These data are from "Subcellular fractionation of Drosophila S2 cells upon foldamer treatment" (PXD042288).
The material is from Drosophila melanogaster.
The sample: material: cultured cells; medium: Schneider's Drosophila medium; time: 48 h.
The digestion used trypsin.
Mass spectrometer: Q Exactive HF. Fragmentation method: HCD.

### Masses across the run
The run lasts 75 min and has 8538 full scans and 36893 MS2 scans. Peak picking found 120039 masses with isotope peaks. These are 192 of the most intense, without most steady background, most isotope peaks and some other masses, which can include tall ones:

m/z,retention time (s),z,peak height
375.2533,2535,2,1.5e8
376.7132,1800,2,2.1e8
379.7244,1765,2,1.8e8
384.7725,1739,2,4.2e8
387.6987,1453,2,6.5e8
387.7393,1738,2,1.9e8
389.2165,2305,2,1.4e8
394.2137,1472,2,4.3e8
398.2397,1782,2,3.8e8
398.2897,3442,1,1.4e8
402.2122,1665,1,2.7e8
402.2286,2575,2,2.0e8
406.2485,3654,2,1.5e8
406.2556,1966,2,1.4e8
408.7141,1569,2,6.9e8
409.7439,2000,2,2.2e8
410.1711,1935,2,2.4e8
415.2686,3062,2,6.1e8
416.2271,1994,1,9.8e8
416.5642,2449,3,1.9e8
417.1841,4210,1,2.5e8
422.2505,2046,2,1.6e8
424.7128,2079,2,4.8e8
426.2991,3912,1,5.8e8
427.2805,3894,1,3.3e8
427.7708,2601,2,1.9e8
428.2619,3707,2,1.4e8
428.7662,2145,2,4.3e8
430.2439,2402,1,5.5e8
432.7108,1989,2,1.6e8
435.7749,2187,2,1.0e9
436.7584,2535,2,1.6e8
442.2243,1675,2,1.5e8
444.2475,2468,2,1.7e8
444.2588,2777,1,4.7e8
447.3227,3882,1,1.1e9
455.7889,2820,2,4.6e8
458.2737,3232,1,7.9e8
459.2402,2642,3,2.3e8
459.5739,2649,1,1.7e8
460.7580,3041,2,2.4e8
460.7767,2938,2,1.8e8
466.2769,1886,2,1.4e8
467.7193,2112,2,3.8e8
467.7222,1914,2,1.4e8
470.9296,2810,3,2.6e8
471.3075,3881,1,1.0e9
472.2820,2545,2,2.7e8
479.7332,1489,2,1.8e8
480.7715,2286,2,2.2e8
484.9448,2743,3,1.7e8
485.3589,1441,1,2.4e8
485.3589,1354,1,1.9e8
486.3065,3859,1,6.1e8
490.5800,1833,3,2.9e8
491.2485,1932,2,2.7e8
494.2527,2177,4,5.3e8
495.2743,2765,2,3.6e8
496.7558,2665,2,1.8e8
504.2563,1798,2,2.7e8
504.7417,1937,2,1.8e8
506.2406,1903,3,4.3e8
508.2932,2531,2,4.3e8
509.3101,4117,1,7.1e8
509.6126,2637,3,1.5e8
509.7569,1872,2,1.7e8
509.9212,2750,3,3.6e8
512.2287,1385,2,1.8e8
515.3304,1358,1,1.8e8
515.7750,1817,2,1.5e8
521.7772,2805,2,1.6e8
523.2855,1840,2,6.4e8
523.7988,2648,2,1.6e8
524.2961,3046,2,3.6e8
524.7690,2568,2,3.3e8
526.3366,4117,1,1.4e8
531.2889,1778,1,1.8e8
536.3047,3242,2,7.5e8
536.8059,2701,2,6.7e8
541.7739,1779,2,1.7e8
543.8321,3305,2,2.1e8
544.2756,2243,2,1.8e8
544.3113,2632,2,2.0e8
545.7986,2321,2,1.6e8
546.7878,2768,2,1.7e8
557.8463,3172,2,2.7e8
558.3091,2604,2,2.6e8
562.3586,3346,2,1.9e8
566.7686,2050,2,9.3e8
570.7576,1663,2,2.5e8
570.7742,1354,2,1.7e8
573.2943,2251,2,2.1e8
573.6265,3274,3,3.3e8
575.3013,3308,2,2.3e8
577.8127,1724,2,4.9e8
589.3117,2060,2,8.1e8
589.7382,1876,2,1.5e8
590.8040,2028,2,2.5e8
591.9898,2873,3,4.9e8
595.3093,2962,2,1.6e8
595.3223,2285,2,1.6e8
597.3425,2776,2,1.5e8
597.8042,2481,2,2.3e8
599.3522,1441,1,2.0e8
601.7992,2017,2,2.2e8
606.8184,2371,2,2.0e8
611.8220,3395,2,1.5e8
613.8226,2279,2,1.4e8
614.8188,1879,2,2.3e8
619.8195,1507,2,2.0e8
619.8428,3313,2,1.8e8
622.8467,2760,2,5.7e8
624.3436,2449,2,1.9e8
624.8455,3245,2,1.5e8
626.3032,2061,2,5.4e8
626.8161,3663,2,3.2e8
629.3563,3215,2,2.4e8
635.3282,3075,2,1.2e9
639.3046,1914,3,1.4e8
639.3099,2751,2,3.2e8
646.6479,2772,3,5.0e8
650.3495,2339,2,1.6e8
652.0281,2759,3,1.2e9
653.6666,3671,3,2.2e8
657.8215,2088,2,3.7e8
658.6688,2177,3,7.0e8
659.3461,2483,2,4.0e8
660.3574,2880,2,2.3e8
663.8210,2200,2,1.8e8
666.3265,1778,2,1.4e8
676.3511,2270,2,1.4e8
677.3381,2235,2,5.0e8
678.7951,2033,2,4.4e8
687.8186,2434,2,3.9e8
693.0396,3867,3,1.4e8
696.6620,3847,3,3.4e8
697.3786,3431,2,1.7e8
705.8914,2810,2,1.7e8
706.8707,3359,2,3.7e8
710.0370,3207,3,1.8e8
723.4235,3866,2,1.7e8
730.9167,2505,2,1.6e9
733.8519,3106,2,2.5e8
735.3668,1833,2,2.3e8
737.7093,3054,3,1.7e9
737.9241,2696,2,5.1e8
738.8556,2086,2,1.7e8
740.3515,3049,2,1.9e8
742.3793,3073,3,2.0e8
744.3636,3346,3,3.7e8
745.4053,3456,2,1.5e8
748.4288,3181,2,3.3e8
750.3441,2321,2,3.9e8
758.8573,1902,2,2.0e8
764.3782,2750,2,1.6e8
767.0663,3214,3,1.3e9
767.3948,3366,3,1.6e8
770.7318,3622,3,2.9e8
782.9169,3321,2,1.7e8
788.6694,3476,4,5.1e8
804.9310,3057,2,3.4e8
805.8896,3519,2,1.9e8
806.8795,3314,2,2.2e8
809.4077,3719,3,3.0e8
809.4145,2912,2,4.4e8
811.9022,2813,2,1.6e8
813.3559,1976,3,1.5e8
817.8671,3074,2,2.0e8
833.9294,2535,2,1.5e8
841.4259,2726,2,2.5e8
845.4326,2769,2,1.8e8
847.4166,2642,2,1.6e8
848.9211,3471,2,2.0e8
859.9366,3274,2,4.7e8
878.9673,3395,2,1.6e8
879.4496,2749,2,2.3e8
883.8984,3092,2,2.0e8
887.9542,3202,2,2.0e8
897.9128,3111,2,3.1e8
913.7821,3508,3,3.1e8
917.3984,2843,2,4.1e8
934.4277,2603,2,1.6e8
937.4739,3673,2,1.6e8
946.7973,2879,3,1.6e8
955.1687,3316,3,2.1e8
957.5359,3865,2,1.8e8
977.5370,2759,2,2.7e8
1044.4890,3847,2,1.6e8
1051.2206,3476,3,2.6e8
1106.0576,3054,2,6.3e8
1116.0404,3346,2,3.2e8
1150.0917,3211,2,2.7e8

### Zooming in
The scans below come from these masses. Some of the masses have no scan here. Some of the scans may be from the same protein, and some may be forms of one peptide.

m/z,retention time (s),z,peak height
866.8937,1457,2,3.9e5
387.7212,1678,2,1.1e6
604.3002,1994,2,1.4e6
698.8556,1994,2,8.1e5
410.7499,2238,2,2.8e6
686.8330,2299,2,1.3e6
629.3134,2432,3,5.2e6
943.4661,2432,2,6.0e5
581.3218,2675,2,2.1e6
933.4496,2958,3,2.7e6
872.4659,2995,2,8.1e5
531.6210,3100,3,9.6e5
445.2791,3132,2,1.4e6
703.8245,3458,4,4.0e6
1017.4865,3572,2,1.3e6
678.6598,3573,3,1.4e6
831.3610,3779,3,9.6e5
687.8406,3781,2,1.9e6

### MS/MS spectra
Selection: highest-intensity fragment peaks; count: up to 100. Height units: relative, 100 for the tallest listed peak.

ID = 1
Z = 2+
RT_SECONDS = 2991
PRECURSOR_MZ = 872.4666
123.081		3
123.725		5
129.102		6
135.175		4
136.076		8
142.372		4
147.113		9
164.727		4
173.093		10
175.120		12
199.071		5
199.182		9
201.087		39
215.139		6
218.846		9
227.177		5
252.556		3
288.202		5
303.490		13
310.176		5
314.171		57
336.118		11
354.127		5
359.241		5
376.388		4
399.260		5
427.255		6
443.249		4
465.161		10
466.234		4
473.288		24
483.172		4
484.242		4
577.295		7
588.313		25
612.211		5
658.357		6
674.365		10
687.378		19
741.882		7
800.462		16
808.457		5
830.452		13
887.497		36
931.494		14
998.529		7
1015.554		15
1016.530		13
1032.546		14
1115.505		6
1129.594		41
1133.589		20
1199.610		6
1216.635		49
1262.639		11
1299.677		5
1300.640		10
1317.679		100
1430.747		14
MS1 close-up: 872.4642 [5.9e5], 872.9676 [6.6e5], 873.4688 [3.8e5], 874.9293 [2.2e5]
Fragment ions:
175.12 → y1 +R
288.20 → y2 +I
359.24 → y3 +A
473.29 → y4 +N
588.31 → y5 +D
687.38 → y6 +V
800.46 → y7 +L
887.50 → y8 +S
1015.55 → y9 +Q
1129.59 → y10 +N
1216.64 → y11 +S
1317.68 → y12 +T
1430.75 → y13 +I
201.09 → b2 +AE
314.17 → b3 +L
427.26 → b4 +I
998.53 → y9-NH3
1199.61 → y11-NH3
1299.68 → y12-H2O
1300.64 → y12-NH3
173.09 → a2
399.26 → a4
199.18 → int. LI-CO
215.14 → int. IT
227.18 → int. LI
Putative peptide: AELITSNQSLVDNAIR (0.99)
Protein: Ribosome quality control complex subunit NEMF homolog (Clbn, Q9VBX1)

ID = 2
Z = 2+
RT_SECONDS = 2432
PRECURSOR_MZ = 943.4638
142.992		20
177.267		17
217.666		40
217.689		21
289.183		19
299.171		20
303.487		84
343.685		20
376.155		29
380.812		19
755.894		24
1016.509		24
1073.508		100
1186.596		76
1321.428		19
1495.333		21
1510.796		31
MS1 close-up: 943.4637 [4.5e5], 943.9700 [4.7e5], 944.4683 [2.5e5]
Fragment ions:
1016.51 → y8
1073.51 → y9 +G
1186.60 → y10 +I
1510.80 → y13 +PNI
755.89 → y13++
376.16 → b3 +IM(ox)D
299.17 → int. IGQ
Putative peptide: IM(ox)DPNIIGQEHYNVAR (0.90)
Protein: ATP synthase subunit beta, mitochondrial (ATPsynbeta, Q05825)

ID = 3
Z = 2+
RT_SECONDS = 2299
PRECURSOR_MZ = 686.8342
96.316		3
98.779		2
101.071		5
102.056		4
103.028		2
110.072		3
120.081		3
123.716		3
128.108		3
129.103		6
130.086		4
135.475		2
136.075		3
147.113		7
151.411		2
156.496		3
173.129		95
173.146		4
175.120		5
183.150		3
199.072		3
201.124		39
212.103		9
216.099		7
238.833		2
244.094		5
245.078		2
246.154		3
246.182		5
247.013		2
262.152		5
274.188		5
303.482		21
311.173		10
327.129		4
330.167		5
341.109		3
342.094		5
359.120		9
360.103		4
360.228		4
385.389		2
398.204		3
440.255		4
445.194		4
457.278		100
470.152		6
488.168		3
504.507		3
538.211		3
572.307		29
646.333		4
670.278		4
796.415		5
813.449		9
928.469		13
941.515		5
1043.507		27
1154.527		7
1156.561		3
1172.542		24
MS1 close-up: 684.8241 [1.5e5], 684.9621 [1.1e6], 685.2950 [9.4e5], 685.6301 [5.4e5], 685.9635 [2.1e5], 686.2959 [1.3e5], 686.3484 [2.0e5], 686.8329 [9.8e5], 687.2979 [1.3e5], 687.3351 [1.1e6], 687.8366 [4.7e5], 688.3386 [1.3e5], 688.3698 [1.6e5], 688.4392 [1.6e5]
Fragment ions:
147.11 → y1 +K
246.18 → y2 +V
360.23 → y3 +N
457.28 → y4 +P
572.31 → y5 +D
813.45 → y7 +QI
928.47 → y8 +D
1043.51 → y9 +D
1172.54 → y10 +E
201.12 → b2 +SL
330.17 → b3 +E
445.19 → b4 +D
129.10 → y1-H2O
130.09 → y1-NH3
440.26 → y4-NH3
796.42 → y7-NH3
1154.53 → y10-H2O
670.28 → b6-H2O
173.13 → a2
212.10 → int. PN
216.10 → int. DQ-CO
244.09 → int. DQ
245.08 → int. ED
311.17 → int. PNV
327.13 → int. DPN
342.09 → int. EDD-H2O
359.12 → int. DDQ
360.10 → int. EDD
101.07 → immonium Q
102.06 → immonium E
Putative peptide: SLEDDQIDPNVK (0.99)
Protein: Ribosome quality control complex subunit NEMF homolog (Clbn, Q9VBX1)

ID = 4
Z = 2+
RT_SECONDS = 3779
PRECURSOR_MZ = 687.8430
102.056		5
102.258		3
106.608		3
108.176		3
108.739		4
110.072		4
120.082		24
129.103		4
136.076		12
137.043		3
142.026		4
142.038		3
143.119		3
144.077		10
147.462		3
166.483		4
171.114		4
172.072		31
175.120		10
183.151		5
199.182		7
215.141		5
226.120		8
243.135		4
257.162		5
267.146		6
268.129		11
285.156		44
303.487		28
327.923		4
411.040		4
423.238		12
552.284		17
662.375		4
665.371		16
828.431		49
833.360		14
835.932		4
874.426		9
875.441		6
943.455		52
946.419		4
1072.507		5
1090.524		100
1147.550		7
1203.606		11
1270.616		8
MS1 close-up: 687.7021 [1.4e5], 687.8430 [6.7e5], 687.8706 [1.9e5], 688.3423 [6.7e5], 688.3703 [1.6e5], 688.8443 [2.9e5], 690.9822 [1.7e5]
Fragment ions:
175.12 → y1 +R
423.24 → y3 +FT
552.28 → y4 +E
665.37 → y5 +L
828.43 → y6 +Y
943.46 → y7 +D
1090.52 → y8 +F
1203.61 → y9 +L
172.07 → b2 +NG
285.16 → b3 +L
1072.51 → y8-H2O
267.15 → b3-H2O
268.13 → b3-NH3
144.08 → a2
257.16 → a3
143.12 → int. GL-CO
171.11 → int. GL
215.14 → int. LE-CO
243.14 → int. LE
102.06 → immonium E
120.08 → immonium F
136.08 → immonium Y
Putative peptide: NGLFDYLEFTR (0.90)
Protein: Myosin regulatory light chain sqh (sqh, P40423)

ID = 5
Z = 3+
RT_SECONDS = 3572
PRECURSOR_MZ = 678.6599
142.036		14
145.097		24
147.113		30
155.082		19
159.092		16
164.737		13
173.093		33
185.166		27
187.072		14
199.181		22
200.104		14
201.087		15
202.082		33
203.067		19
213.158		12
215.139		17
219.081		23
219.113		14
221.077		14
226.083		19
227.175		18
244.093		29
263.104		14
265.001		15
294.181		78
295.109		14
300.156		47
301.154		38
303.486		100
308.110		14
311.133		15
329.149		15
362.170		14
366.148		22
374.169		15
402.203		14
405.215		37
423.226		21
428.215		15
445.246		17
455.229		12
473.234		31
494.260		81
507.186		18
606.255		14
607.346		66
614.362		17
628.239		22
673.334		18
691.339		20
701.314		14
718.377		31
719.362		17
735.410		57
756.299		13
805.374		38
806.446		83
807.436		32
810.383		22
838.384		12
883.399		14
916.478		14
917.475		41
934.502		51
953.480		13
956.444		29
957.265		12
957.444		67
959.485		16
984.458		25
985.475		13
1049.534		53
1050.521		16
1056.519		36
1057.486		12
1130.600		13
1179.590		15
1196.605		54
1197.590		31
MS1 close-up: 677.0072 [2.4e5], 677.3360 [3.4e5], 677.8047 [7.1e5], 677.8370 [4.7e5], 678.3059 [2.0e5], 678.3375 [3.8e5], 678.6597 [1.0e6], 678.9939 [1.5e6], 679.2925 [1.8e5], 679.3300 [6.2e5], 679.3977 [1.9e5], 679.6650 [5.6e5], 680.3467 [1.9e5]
Fragment ions:
147.11 → y1 +K
294.18 → y2 +F
423.23 → y3 +E
494.26 → y4 +A
607.35 → y5 +I
735.41 → y6 +Q
806.45 → y7 +A
934.50 → y8 +Q
1049.53 → y9 +D
1196.61 → y10 +F
173.09 → b2 +AT
374.17 → b4 +SN
473.23 → b5 +V
691.34 → b7 +FA
838.38 → b8 +M(ox)
405.22 → y3-H2O
718.38 → y6-NH3
916.48 → y8-H2O
917.48 → y8-NH3
1179.59 → y10-NH3
155.08 → b2-H2O
455.23 → b5-H2O
673.33 → b7-H2O
145.10 → a2
445.25 → a5
810.38 → a8
200.10 → int. QA
201.09 → int. AE
202.08 → int. SN
219.08 → int. AM(ox)
219.11 → int. FA
244.09 → int. DQ
263.10 → int. FD
301.15 → int. SNV
366.15 → int. FAM(ox)
402.20 → int. TSNV
Putative peptide: ATSNVFAM(ox)FDQAQIAEFK (0.99)
Protein: Myosin regulatory light chain sqh (sqh, P40423)

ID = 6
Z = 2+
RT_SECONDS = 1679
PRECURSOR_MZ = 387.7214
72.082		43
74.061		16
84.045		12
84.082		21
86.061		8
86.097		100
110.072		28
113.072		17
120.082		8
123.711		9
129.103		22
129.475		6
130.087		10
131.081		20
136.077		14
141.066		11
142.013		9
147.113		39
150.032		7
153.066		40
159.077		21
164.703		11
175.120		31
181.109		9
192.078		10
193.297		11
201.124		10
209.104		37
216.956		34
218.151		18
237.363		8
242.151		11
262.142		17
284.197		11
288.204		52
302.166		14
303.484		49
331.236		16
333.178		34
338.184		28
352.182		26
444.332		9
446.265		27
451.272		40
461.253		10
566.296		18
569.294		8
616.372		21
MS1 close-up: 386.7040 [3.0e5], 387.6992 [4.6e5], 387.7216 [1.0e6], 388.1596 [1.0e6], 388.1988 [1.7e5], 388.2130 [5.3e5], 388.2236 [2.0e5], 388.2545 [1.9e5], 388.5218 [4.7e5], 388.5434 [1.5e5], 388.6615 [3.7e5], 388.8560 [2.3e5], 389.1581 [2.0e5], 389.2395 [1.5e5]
Fragment ions:
147.11 → y1 +K
262.14 → y2 +D
333.18 → y3 +A
446.27 → y4 +I
616.37 → y6 +GL
159.08 → b2 +GT
129.10 → y1-H2O
130.09 → y1-NH3
141.07 → b2-H2O
131.08 → a2
284.20 → int. GLI
74.06 → immonium T
84.08 → immonium K-NH3
86.10 → immonium L/I
Putative peptide: GTGLIADK (0.99)
Protein: Dolichyl-diphosphooligosaccharide--protein glycosyltransferase 48 kDa subunit (Ost48, Q24319)

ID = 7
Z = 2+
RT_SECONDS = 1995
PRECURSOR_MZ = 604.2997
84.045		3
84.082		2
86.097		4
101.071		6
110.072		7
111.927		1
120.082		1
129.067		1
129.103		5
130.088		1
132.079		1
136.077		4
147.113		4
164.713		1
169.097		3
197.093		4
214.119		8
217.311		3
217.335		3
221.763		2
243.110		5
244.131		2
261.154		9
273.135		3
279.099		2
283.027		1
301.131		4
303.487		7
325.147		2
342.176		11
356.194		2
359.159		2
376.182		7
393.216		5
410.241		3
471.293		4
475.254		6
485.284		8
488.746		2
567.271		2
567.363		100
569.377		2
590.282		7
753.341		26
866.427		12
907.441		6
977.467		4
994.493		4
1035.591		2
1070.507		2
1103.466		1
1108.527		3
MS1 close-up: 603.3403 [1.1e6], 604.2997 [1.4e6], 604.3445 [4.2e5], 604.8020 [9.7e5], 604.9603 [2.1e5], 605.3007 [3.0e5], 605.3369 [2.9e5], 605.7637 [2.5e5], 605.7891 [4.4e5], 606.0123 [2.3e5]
Fragment ions:
147.11 → y1 +K
261.15 → y2 +N
376.18 → y3 +D
475.25 → y4 +V
590.28 → y5 +D
753.34 → y6 +Y
866.43 → y7 +I
994.49 → y8 +Q
1108.53 → y9 +N
214.12 → b2 +VN
342.18 → b3 +Q
129.10 → y1-H2O
130.09 → y1-NH3
244.13 → y2-NH3
359.16 → y3-NH3
977.47 → y8-NH3
488.75 → y8-H2O++
197.09 → b2-NH3
325.15 → b3-NH3
356.19 → int. NQI
84.05 → immonium Q-NH3
84.08 → immonium K-NH3
86.10 → immonium L/I
101.07 → immonium Q
136.08 → immonium Y
Putative peptide: VNQIYDVDNK (0.99)
Protein: Ribosome quality control complex subunit NEMF homolog (Clbn, Q9VBX1)

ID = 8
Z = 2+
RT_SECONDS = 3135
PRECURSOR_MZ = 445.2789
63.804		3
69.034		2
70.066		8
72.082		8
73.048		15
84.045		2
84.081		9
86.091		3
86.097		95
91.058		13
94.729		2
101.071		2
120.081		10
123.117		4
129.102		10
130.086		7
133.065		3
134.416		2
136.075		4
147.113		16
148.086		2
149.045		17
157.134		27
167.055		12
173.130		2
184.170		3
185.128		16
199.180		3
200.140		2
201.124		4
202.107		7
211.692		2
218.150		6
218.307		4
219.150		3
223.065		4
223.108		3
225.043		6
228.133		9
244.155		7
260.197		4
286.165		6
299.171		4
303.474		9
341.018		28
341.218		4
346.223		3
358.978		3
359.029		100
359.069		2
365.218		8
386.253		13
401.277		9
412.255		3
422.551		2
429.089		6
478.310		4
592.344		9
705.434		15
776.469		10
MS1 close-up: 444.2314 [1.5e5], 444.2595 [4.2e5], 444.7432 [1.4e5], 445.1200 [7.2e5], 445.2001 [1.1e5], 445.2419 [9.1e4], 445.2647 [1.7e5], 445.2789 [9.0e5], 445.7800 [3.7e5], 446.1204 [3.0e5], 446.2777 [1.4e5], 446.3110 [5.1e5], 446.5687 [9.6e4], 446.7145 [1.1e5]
Fragment ions:
147.11 → y1 +K
218.15 → y2 +A
365.22 → y3 +F
592.34 → y5 +NI
705.43 → y6 +L
776.47 → y7 +A
185.13 → b2 +LA
412.26 → b4 +LN
129.10 → y1-H2O
130.09 → y1-NH3
200.14 → y2-H2O
201.12 → y2-NH3
157.13 → a2
299.17 → int. ALN
341.22 → int. LNI
84.08 → immonium K-NH3
86.10 → immonium L/I
120.08 → immonium F
Putative peptide: LALNIFAK (0.99)
Protein: Ribosome quality control complex subunit NEMF homolog (Clbn, Q9VBX1)

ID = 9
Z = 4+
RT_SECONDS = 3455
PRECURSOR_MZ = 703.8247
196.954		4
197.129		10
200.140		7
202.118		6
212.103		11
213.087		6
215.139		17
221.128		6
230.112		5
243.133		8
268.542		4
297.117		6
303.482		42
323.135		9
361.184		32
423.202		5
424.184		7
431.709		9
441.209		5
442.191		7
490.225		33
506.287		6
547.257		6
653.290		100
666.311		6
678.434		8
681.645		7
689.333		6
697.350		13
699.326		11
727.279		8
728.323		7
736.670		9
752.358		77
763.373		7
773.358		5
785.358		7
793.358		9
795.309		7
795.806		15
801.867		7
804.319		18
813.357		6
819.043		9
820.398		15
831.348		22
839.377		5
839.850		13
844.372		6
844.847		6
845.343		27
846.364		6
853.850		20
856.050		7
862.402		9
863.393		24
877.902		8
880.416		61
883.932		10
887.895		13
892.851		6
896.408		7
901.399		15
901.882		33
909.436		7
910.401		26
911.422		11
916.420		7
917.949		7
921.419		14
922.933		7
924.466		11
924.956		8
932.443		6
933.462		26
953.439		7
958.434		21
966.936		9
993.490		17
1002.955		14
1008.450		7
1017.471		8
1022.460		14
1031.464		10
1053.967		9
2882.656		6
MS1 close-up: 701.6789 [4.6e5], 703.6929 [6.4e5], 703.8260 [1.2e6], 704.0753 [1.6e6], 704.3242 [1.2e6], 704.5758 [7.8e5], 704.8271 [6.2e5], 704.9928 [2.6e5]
Fragment ions: none made
Putative peptide: none found

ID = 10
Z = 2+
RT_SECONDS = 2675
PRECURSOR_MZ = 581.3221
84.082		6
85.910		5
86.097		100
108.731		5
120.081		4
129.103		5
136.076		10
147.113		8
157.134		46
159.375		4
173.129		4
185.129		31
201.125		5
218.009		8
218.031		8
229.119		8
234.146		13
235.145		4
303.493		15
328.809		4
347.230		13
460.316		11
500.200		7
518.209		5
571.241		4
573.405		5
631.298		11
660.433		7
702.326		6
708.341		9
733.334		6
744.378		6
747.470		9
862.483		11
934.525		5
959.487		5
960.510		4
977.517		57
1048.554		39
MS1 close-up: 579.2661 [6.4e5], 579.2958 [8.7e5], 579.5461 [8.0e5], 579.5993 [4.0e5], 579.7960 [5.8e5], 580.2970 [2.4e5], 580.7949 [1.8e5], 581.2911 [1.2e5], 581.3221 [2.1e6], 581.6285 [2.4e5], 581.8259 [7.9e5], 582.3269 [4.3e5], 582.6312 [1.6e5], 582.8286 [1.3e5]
Fragment ions:
147.11 → y1 +K
234.15 → y2 +S
347.23 → y3 +L
460.32 → y4 +L
573.41 → y5 +L
660.43 → y6 +S
747.47 → y7 +S
862.48 → y8 +D
977.52 → y9 +D
1048.55 → y10 +A
185.13 → b2 +LA
702.33 → b7
129.10 → y1-H2O
571.24 → b6-H2O
157.13 → a2
173.13 → int. SL-CO
201.13 → int. SL
84.08 → immonium K-NH3
86.10 → immonium L/I
Putative peptide: LADDSSLLLSK (0.99)
Protein: Dolichyl-diphosphooligosaccharide--protein glycosyltransferase 48 kDa subunit (Ost48, Q24319)

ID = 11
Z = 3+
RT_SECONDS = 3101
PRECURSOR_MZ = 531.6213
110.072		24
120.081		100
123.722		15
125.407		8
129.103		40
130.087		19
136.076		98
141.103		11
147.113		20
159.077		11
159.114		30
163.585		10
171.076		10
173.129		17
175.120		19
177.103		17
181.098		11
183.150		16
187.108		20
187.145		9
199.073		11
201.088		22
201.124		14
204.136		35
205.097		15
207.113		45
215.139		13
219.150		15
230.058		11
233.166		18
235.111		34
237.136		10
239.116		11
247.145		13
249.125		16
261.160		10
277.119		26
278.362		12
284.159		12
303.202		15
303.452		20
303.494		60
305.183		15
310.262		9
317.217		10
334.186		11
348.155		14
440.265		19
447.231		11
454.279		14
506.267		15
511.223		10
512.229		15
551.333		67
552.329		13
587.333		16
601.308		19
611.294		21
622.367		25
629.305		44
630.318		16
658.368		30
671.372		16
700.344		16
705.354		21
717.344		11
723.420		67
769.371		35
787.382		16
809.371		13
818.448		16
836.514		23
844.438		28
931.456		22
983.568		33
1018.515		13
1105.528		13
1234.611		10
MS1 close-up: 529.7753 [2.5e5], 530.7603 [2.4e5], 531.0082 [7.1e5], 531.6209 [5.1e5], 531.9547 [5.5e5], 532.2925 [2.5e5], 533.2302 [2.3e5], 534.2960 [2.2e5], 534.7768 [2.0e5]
Fragment ions:
147.11 → y1 +K
317.22 → y3 +VA
159.11 → y3++
454.28 → y4 +H
551.33 → y5 +P
622.37 → y6 +A
723.42 → y7 +T
836.51 → y8 +I
983.57 → y9 +F
235.11 → b2 +YA
511.22 → b4 +EF
129.10 → y1-H2O
130.09 → y1-NH3
201.12 → y2-NH3
671.37 → y12-NH3++
207.11 → a2
334.19 → int. PHV
348.16 → int. AEF
110.07 → immonium H
120.08 → immonium F
136.08 → immonium Y
Putative peptide: YAEFVFITAPHVAK (0.99)
Protein: Esterase CG5412 (CG5412, Q9VDL1)

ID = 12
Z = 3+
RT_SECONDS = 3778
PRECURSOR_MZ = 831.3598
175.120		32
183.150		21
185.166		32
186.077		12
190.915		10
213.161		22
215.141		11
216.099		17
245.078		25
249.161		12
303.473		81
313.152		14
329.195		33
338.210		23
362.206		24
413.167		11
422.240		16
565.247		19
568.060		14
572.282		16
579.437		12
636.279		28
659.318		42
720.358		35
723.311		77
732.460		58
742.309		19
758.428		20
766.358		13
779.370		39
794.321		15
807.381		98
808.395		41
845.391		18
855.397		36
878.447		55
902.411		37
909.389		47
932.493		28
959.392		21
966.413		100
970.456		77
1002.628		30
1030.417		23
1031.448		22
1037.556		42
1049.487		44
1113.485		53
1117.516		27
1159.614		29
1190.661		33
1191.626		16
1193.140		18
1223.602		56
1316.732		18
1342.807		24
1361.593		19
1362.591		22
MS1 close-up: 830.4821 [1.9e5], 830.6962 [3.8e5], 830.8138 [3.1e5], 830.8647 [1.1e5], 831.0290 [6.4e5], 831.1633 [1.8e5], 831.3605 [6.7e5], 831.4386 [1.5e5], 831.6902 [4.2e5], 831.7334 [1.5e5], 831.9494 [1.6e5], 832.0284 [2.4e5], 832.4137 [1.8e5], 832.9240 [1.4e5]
Fragment ions:
362.21 → y3 +SQK
720.36 → y6 +TQE
807.38 → y7 +S
970.46 → y8 +Y
1117.52 → y9 +F
1361.59 → y11 +DE
766.36 → y13++ +AV
959.39 → b8
1030.42 → b9 +A
1362.59 → y11 13C
Putative peptide: ATFESFM(ox)EAVDEFYSTQESQK selected as M+2 (0.90)
Protein: Ribosome quality control complex subunit NEMF homolog (Clbn, Q9VBX1)

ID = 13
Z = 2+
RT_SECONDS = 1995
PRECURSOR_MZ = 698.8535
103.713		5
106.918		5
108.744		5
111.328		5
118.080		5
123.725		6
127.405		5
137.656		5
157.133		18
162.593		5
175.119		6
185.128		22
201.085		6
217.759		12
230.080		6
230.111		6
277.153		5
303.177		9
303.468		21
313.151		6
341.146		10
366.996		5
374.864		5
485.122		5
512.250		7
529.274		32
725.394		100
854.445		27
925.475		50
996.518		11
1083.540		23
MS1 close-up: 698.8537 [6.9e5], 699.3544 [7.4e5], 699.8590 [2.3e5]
Fragment ions:
175.12 → y1 +R
303.18 → y2 +Q
529.27 → y4 +PE
725.39 → y6 +PV
854.45 → y7 +E
925.48 → y8 +A
996.52 → y9 +A
1083.54 → y10 +S
185.13 → b2 +AL
512.25 → y4-NH3
157.13 → a2
201.09 → int. AE
230.11 → int. SAA
Putative peptide: ALESAAEPVPEQR (0.90)
Protein: Esterase CG5412 (CG5412, Q9VDL1)

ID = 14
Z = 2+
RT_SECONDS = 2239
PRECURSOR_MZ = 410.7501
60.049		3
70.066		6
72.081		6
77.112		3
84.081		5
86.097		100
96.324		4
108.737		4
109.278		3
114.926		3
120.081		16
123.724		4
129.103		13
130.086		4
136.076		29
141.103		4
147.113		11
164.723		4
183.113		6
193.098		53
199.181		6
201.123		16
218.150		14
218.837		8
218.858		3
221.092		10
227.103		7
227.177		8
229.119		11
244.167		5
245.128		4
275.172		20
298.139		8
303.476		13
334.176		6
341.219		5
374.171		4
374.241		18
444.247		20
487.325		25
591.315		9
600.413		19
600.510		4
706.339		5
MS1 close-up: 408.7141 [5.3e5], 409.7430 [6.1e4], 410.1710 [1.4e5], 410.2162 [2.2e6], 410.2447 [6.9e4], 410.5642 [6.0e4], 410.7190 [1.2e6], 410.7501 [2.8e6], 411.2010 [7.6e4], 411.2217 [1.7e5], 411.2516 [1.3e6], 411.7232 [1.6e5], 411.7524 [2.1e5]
Fragment ions:
147.11 → y1 +K
374.24 → y3 +QV
487.33 → y4 +I
244.17 → y4++
600.41 → y5 +I
221.09 → b2 +GY
334.18 → b3 +I
129.10 → y1-H2O
130.09 → y1-NH3
193.10 → a2
199.18 → int. II-CO
227.18 → int. II
341.22 → int. IQV
72.08 → immonium V
84.08 → immonium K-NH3
86.10 → immonium L/I
136.08 → immonium Y
Putative peptide: GYIIQVK (0.80) / something else (0.20)
Protein: Ribosome quality control complex subunit NEMF homolog (Clbn, Q9VBX1), if the peptide is right

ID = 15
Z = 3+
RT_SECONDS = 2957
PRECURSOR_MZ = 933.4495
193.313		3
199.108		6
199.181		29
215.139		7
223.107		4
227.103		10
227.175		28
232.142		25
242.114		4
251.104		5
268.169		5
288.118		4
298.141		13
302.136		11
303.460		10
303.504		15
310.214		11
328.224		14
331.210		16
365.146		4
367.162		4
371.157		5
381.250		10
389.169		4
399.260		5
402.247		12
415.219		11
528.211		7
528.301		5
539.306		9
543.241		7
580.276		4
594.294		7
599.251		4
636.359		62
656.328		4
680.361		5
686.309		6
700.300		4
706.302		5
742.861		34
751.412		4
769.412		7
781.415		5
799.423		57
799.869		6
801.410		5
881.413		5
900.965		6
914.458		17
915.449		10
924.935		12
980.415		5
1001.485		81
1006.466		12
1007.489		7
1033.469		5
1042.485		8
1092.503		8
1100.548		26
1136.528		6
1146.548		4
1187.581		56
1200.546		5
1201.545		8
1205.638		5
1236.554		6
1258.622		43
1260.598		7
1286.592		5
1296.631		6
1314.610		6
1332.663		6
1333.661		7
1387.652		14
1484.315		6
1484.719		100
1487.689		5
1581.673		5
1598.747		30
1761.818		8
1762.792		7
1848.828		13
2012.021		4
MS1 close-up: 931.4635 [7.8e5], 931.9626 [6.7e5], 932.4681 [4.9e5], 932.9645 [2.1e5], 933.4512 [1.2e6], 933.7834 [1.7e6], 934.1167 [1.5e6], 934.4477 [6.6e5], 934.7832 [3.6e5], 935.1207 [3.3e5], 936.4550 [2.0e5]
Fragment ions:
232.14 → y2 +GR
331.21 → y3 +V
402.25 → y4 +A
539.31 → y5 +H
636.36 → y6 +P
799.42 → y7 +Y
914.46 → y8 +D
1001.49 → y9 +S
1100.55 → y10 +V
1187.58 → y11 +S
594.29 → y11++
1258.62 → y12 +A
1387.65 → y13 +E
1484.72 → y14 +P
742.86 → y14++
1598.75 → y15 +N
1761.82 → y16 +Y
881.41 → y16++
1848.83 → y17 +S
924.94 → y17++
1006.47 → y18++ +Y
1092.50 → y20++ +TA
1200.55 → y22++ +ES
1286.59 → y24++ +TA
227.18 → b2 +LL
328.22 → b3 +T
399.26 → b4 +A
528.30 → b5 +E
1314.61 → b12
1033.47 → y19-NH3++
310.21 → b3-H2O
381.25 → b4-H2O
769.41 → b8-H2O
199.18 → a2
199.11 → int. PE-CO
215.14 → int. LT
223.11 → int. YS-CO
227.10 → int. PE
251.10 → int. YS
288.12 → int. AES
298.14 → int. PEA
302.14 → int. TAE
365.15 → int. SYN
389.17 → int. TAES
415.22 → int. LTAE
528.21 → int. YSYN
Putative peptide: LLTAESTAYSYNPEASVSDYPHAVGR (0.99)
Protein: Dolichyl-diphosphooligosaccharide--protein glycosyltransferase 48 kDa subunit (Ost48, Q24319)

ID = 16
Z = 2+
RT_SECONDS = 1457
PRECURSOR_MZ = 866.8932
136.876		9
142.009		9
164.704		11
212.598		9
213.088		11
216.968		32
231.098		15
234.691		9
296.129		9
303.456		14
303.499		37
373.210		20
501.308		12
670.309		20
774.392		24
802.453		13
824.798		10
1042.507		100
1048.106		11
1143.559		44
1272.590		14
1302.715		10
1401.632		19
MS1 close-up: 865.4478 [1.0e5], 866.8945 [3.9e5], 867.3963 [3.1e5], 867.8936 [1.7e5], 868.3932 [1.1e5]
Fragment ions:
373.21 → y3 +PEK
501.31 → y4 +K
1042.51 → y9
1143.56 → y10 +T
1272.59 → y11 +E
1401.63 → y12 +E
231.10 → b2 +ET
213.09 → b2-H2O
670.31 → int. PEAEDK
Putative peptide: ETTEETPEAEDKPEK (0.99)
Protein: Ribosome quality control complex subunit NEMF homolog (Clbn, Q9VBX1)

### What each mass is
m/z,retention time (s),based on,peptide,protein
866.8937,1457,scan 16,ETTEETPEAEDKPEK,Clbn
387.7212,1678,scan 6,GTGLIADK,Ost48
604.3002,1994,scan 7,VNQIYDVDNK,Clbn
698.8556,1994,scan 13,ALESAAEPVPEQR,CG5412
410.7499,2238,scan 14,GYIIQVK (uncertain),"Clbn, if the peptide is right"
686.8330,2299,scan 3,SLEDDQIDPNVK,Clbn
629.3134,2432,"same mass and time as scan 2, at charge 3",IM(ox)DPNIIGQEHYNVAR,ATPsynbeta
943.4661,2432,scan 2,IM(ox)DPNIIGQEHYNVAR,ATPsynbeta
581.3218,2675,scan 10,LADDSSLLLSK,Ost48
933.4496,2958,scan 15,LLTAESTAYSYNPEASVSDYPHAVGR,Ost48
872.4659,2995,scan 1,AELITSNQSLVDNAIR,Clbn
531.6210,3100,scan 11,YAEFVFITAPHVAK,CG5412
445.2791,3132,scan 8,LALNIFAK,Clbn
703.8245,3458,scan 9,not assigned,-
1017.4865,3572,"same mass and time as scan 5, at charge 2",ATSNVFAM(ox)FDQAQIAEFK,sqh
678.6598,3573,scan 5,ATSNVFAM(ox)FDQAQIAEFK,sqh
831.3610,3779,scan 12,ATFESFM(ox)EAVDEFYSTQESQK selected as M+2,Clbn
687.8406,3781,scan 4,NGLFDYLEFTR,sqh

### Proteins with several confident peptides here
- Scans 1, 3, 7, 8, 12 and 16: 6 peptides of Ribosome quality control complex subunit NEMF homolog (Clbn, Q9VBX1). These scans cover residues 25-34, 215-229, 317-337, 378-393, 674-685 and 945-952 of its 992 residues. Scan 14 may belong here too.
- Scans 4 and 5: 2 peptides of Myosin regulatory light chain sqh (sqh, P40423). These scans cover residues 20-37 and 152-162 of its 174 residues.
- Scans 6, 10 and 15: 3 peptides of Dolichyl-diphosphooligosaccharide--protein glycosyltransferase 48 kDa subunit (Ost48, Q24319). These scans cover residues 57-67, 182-189 and 197-222 of its 449 residues.
- Scans 11 and 13: 2 peptides of Esterase CG5412 (CG5412, Q9VDL1). These scans cover residues 60-86 of its 279 residues.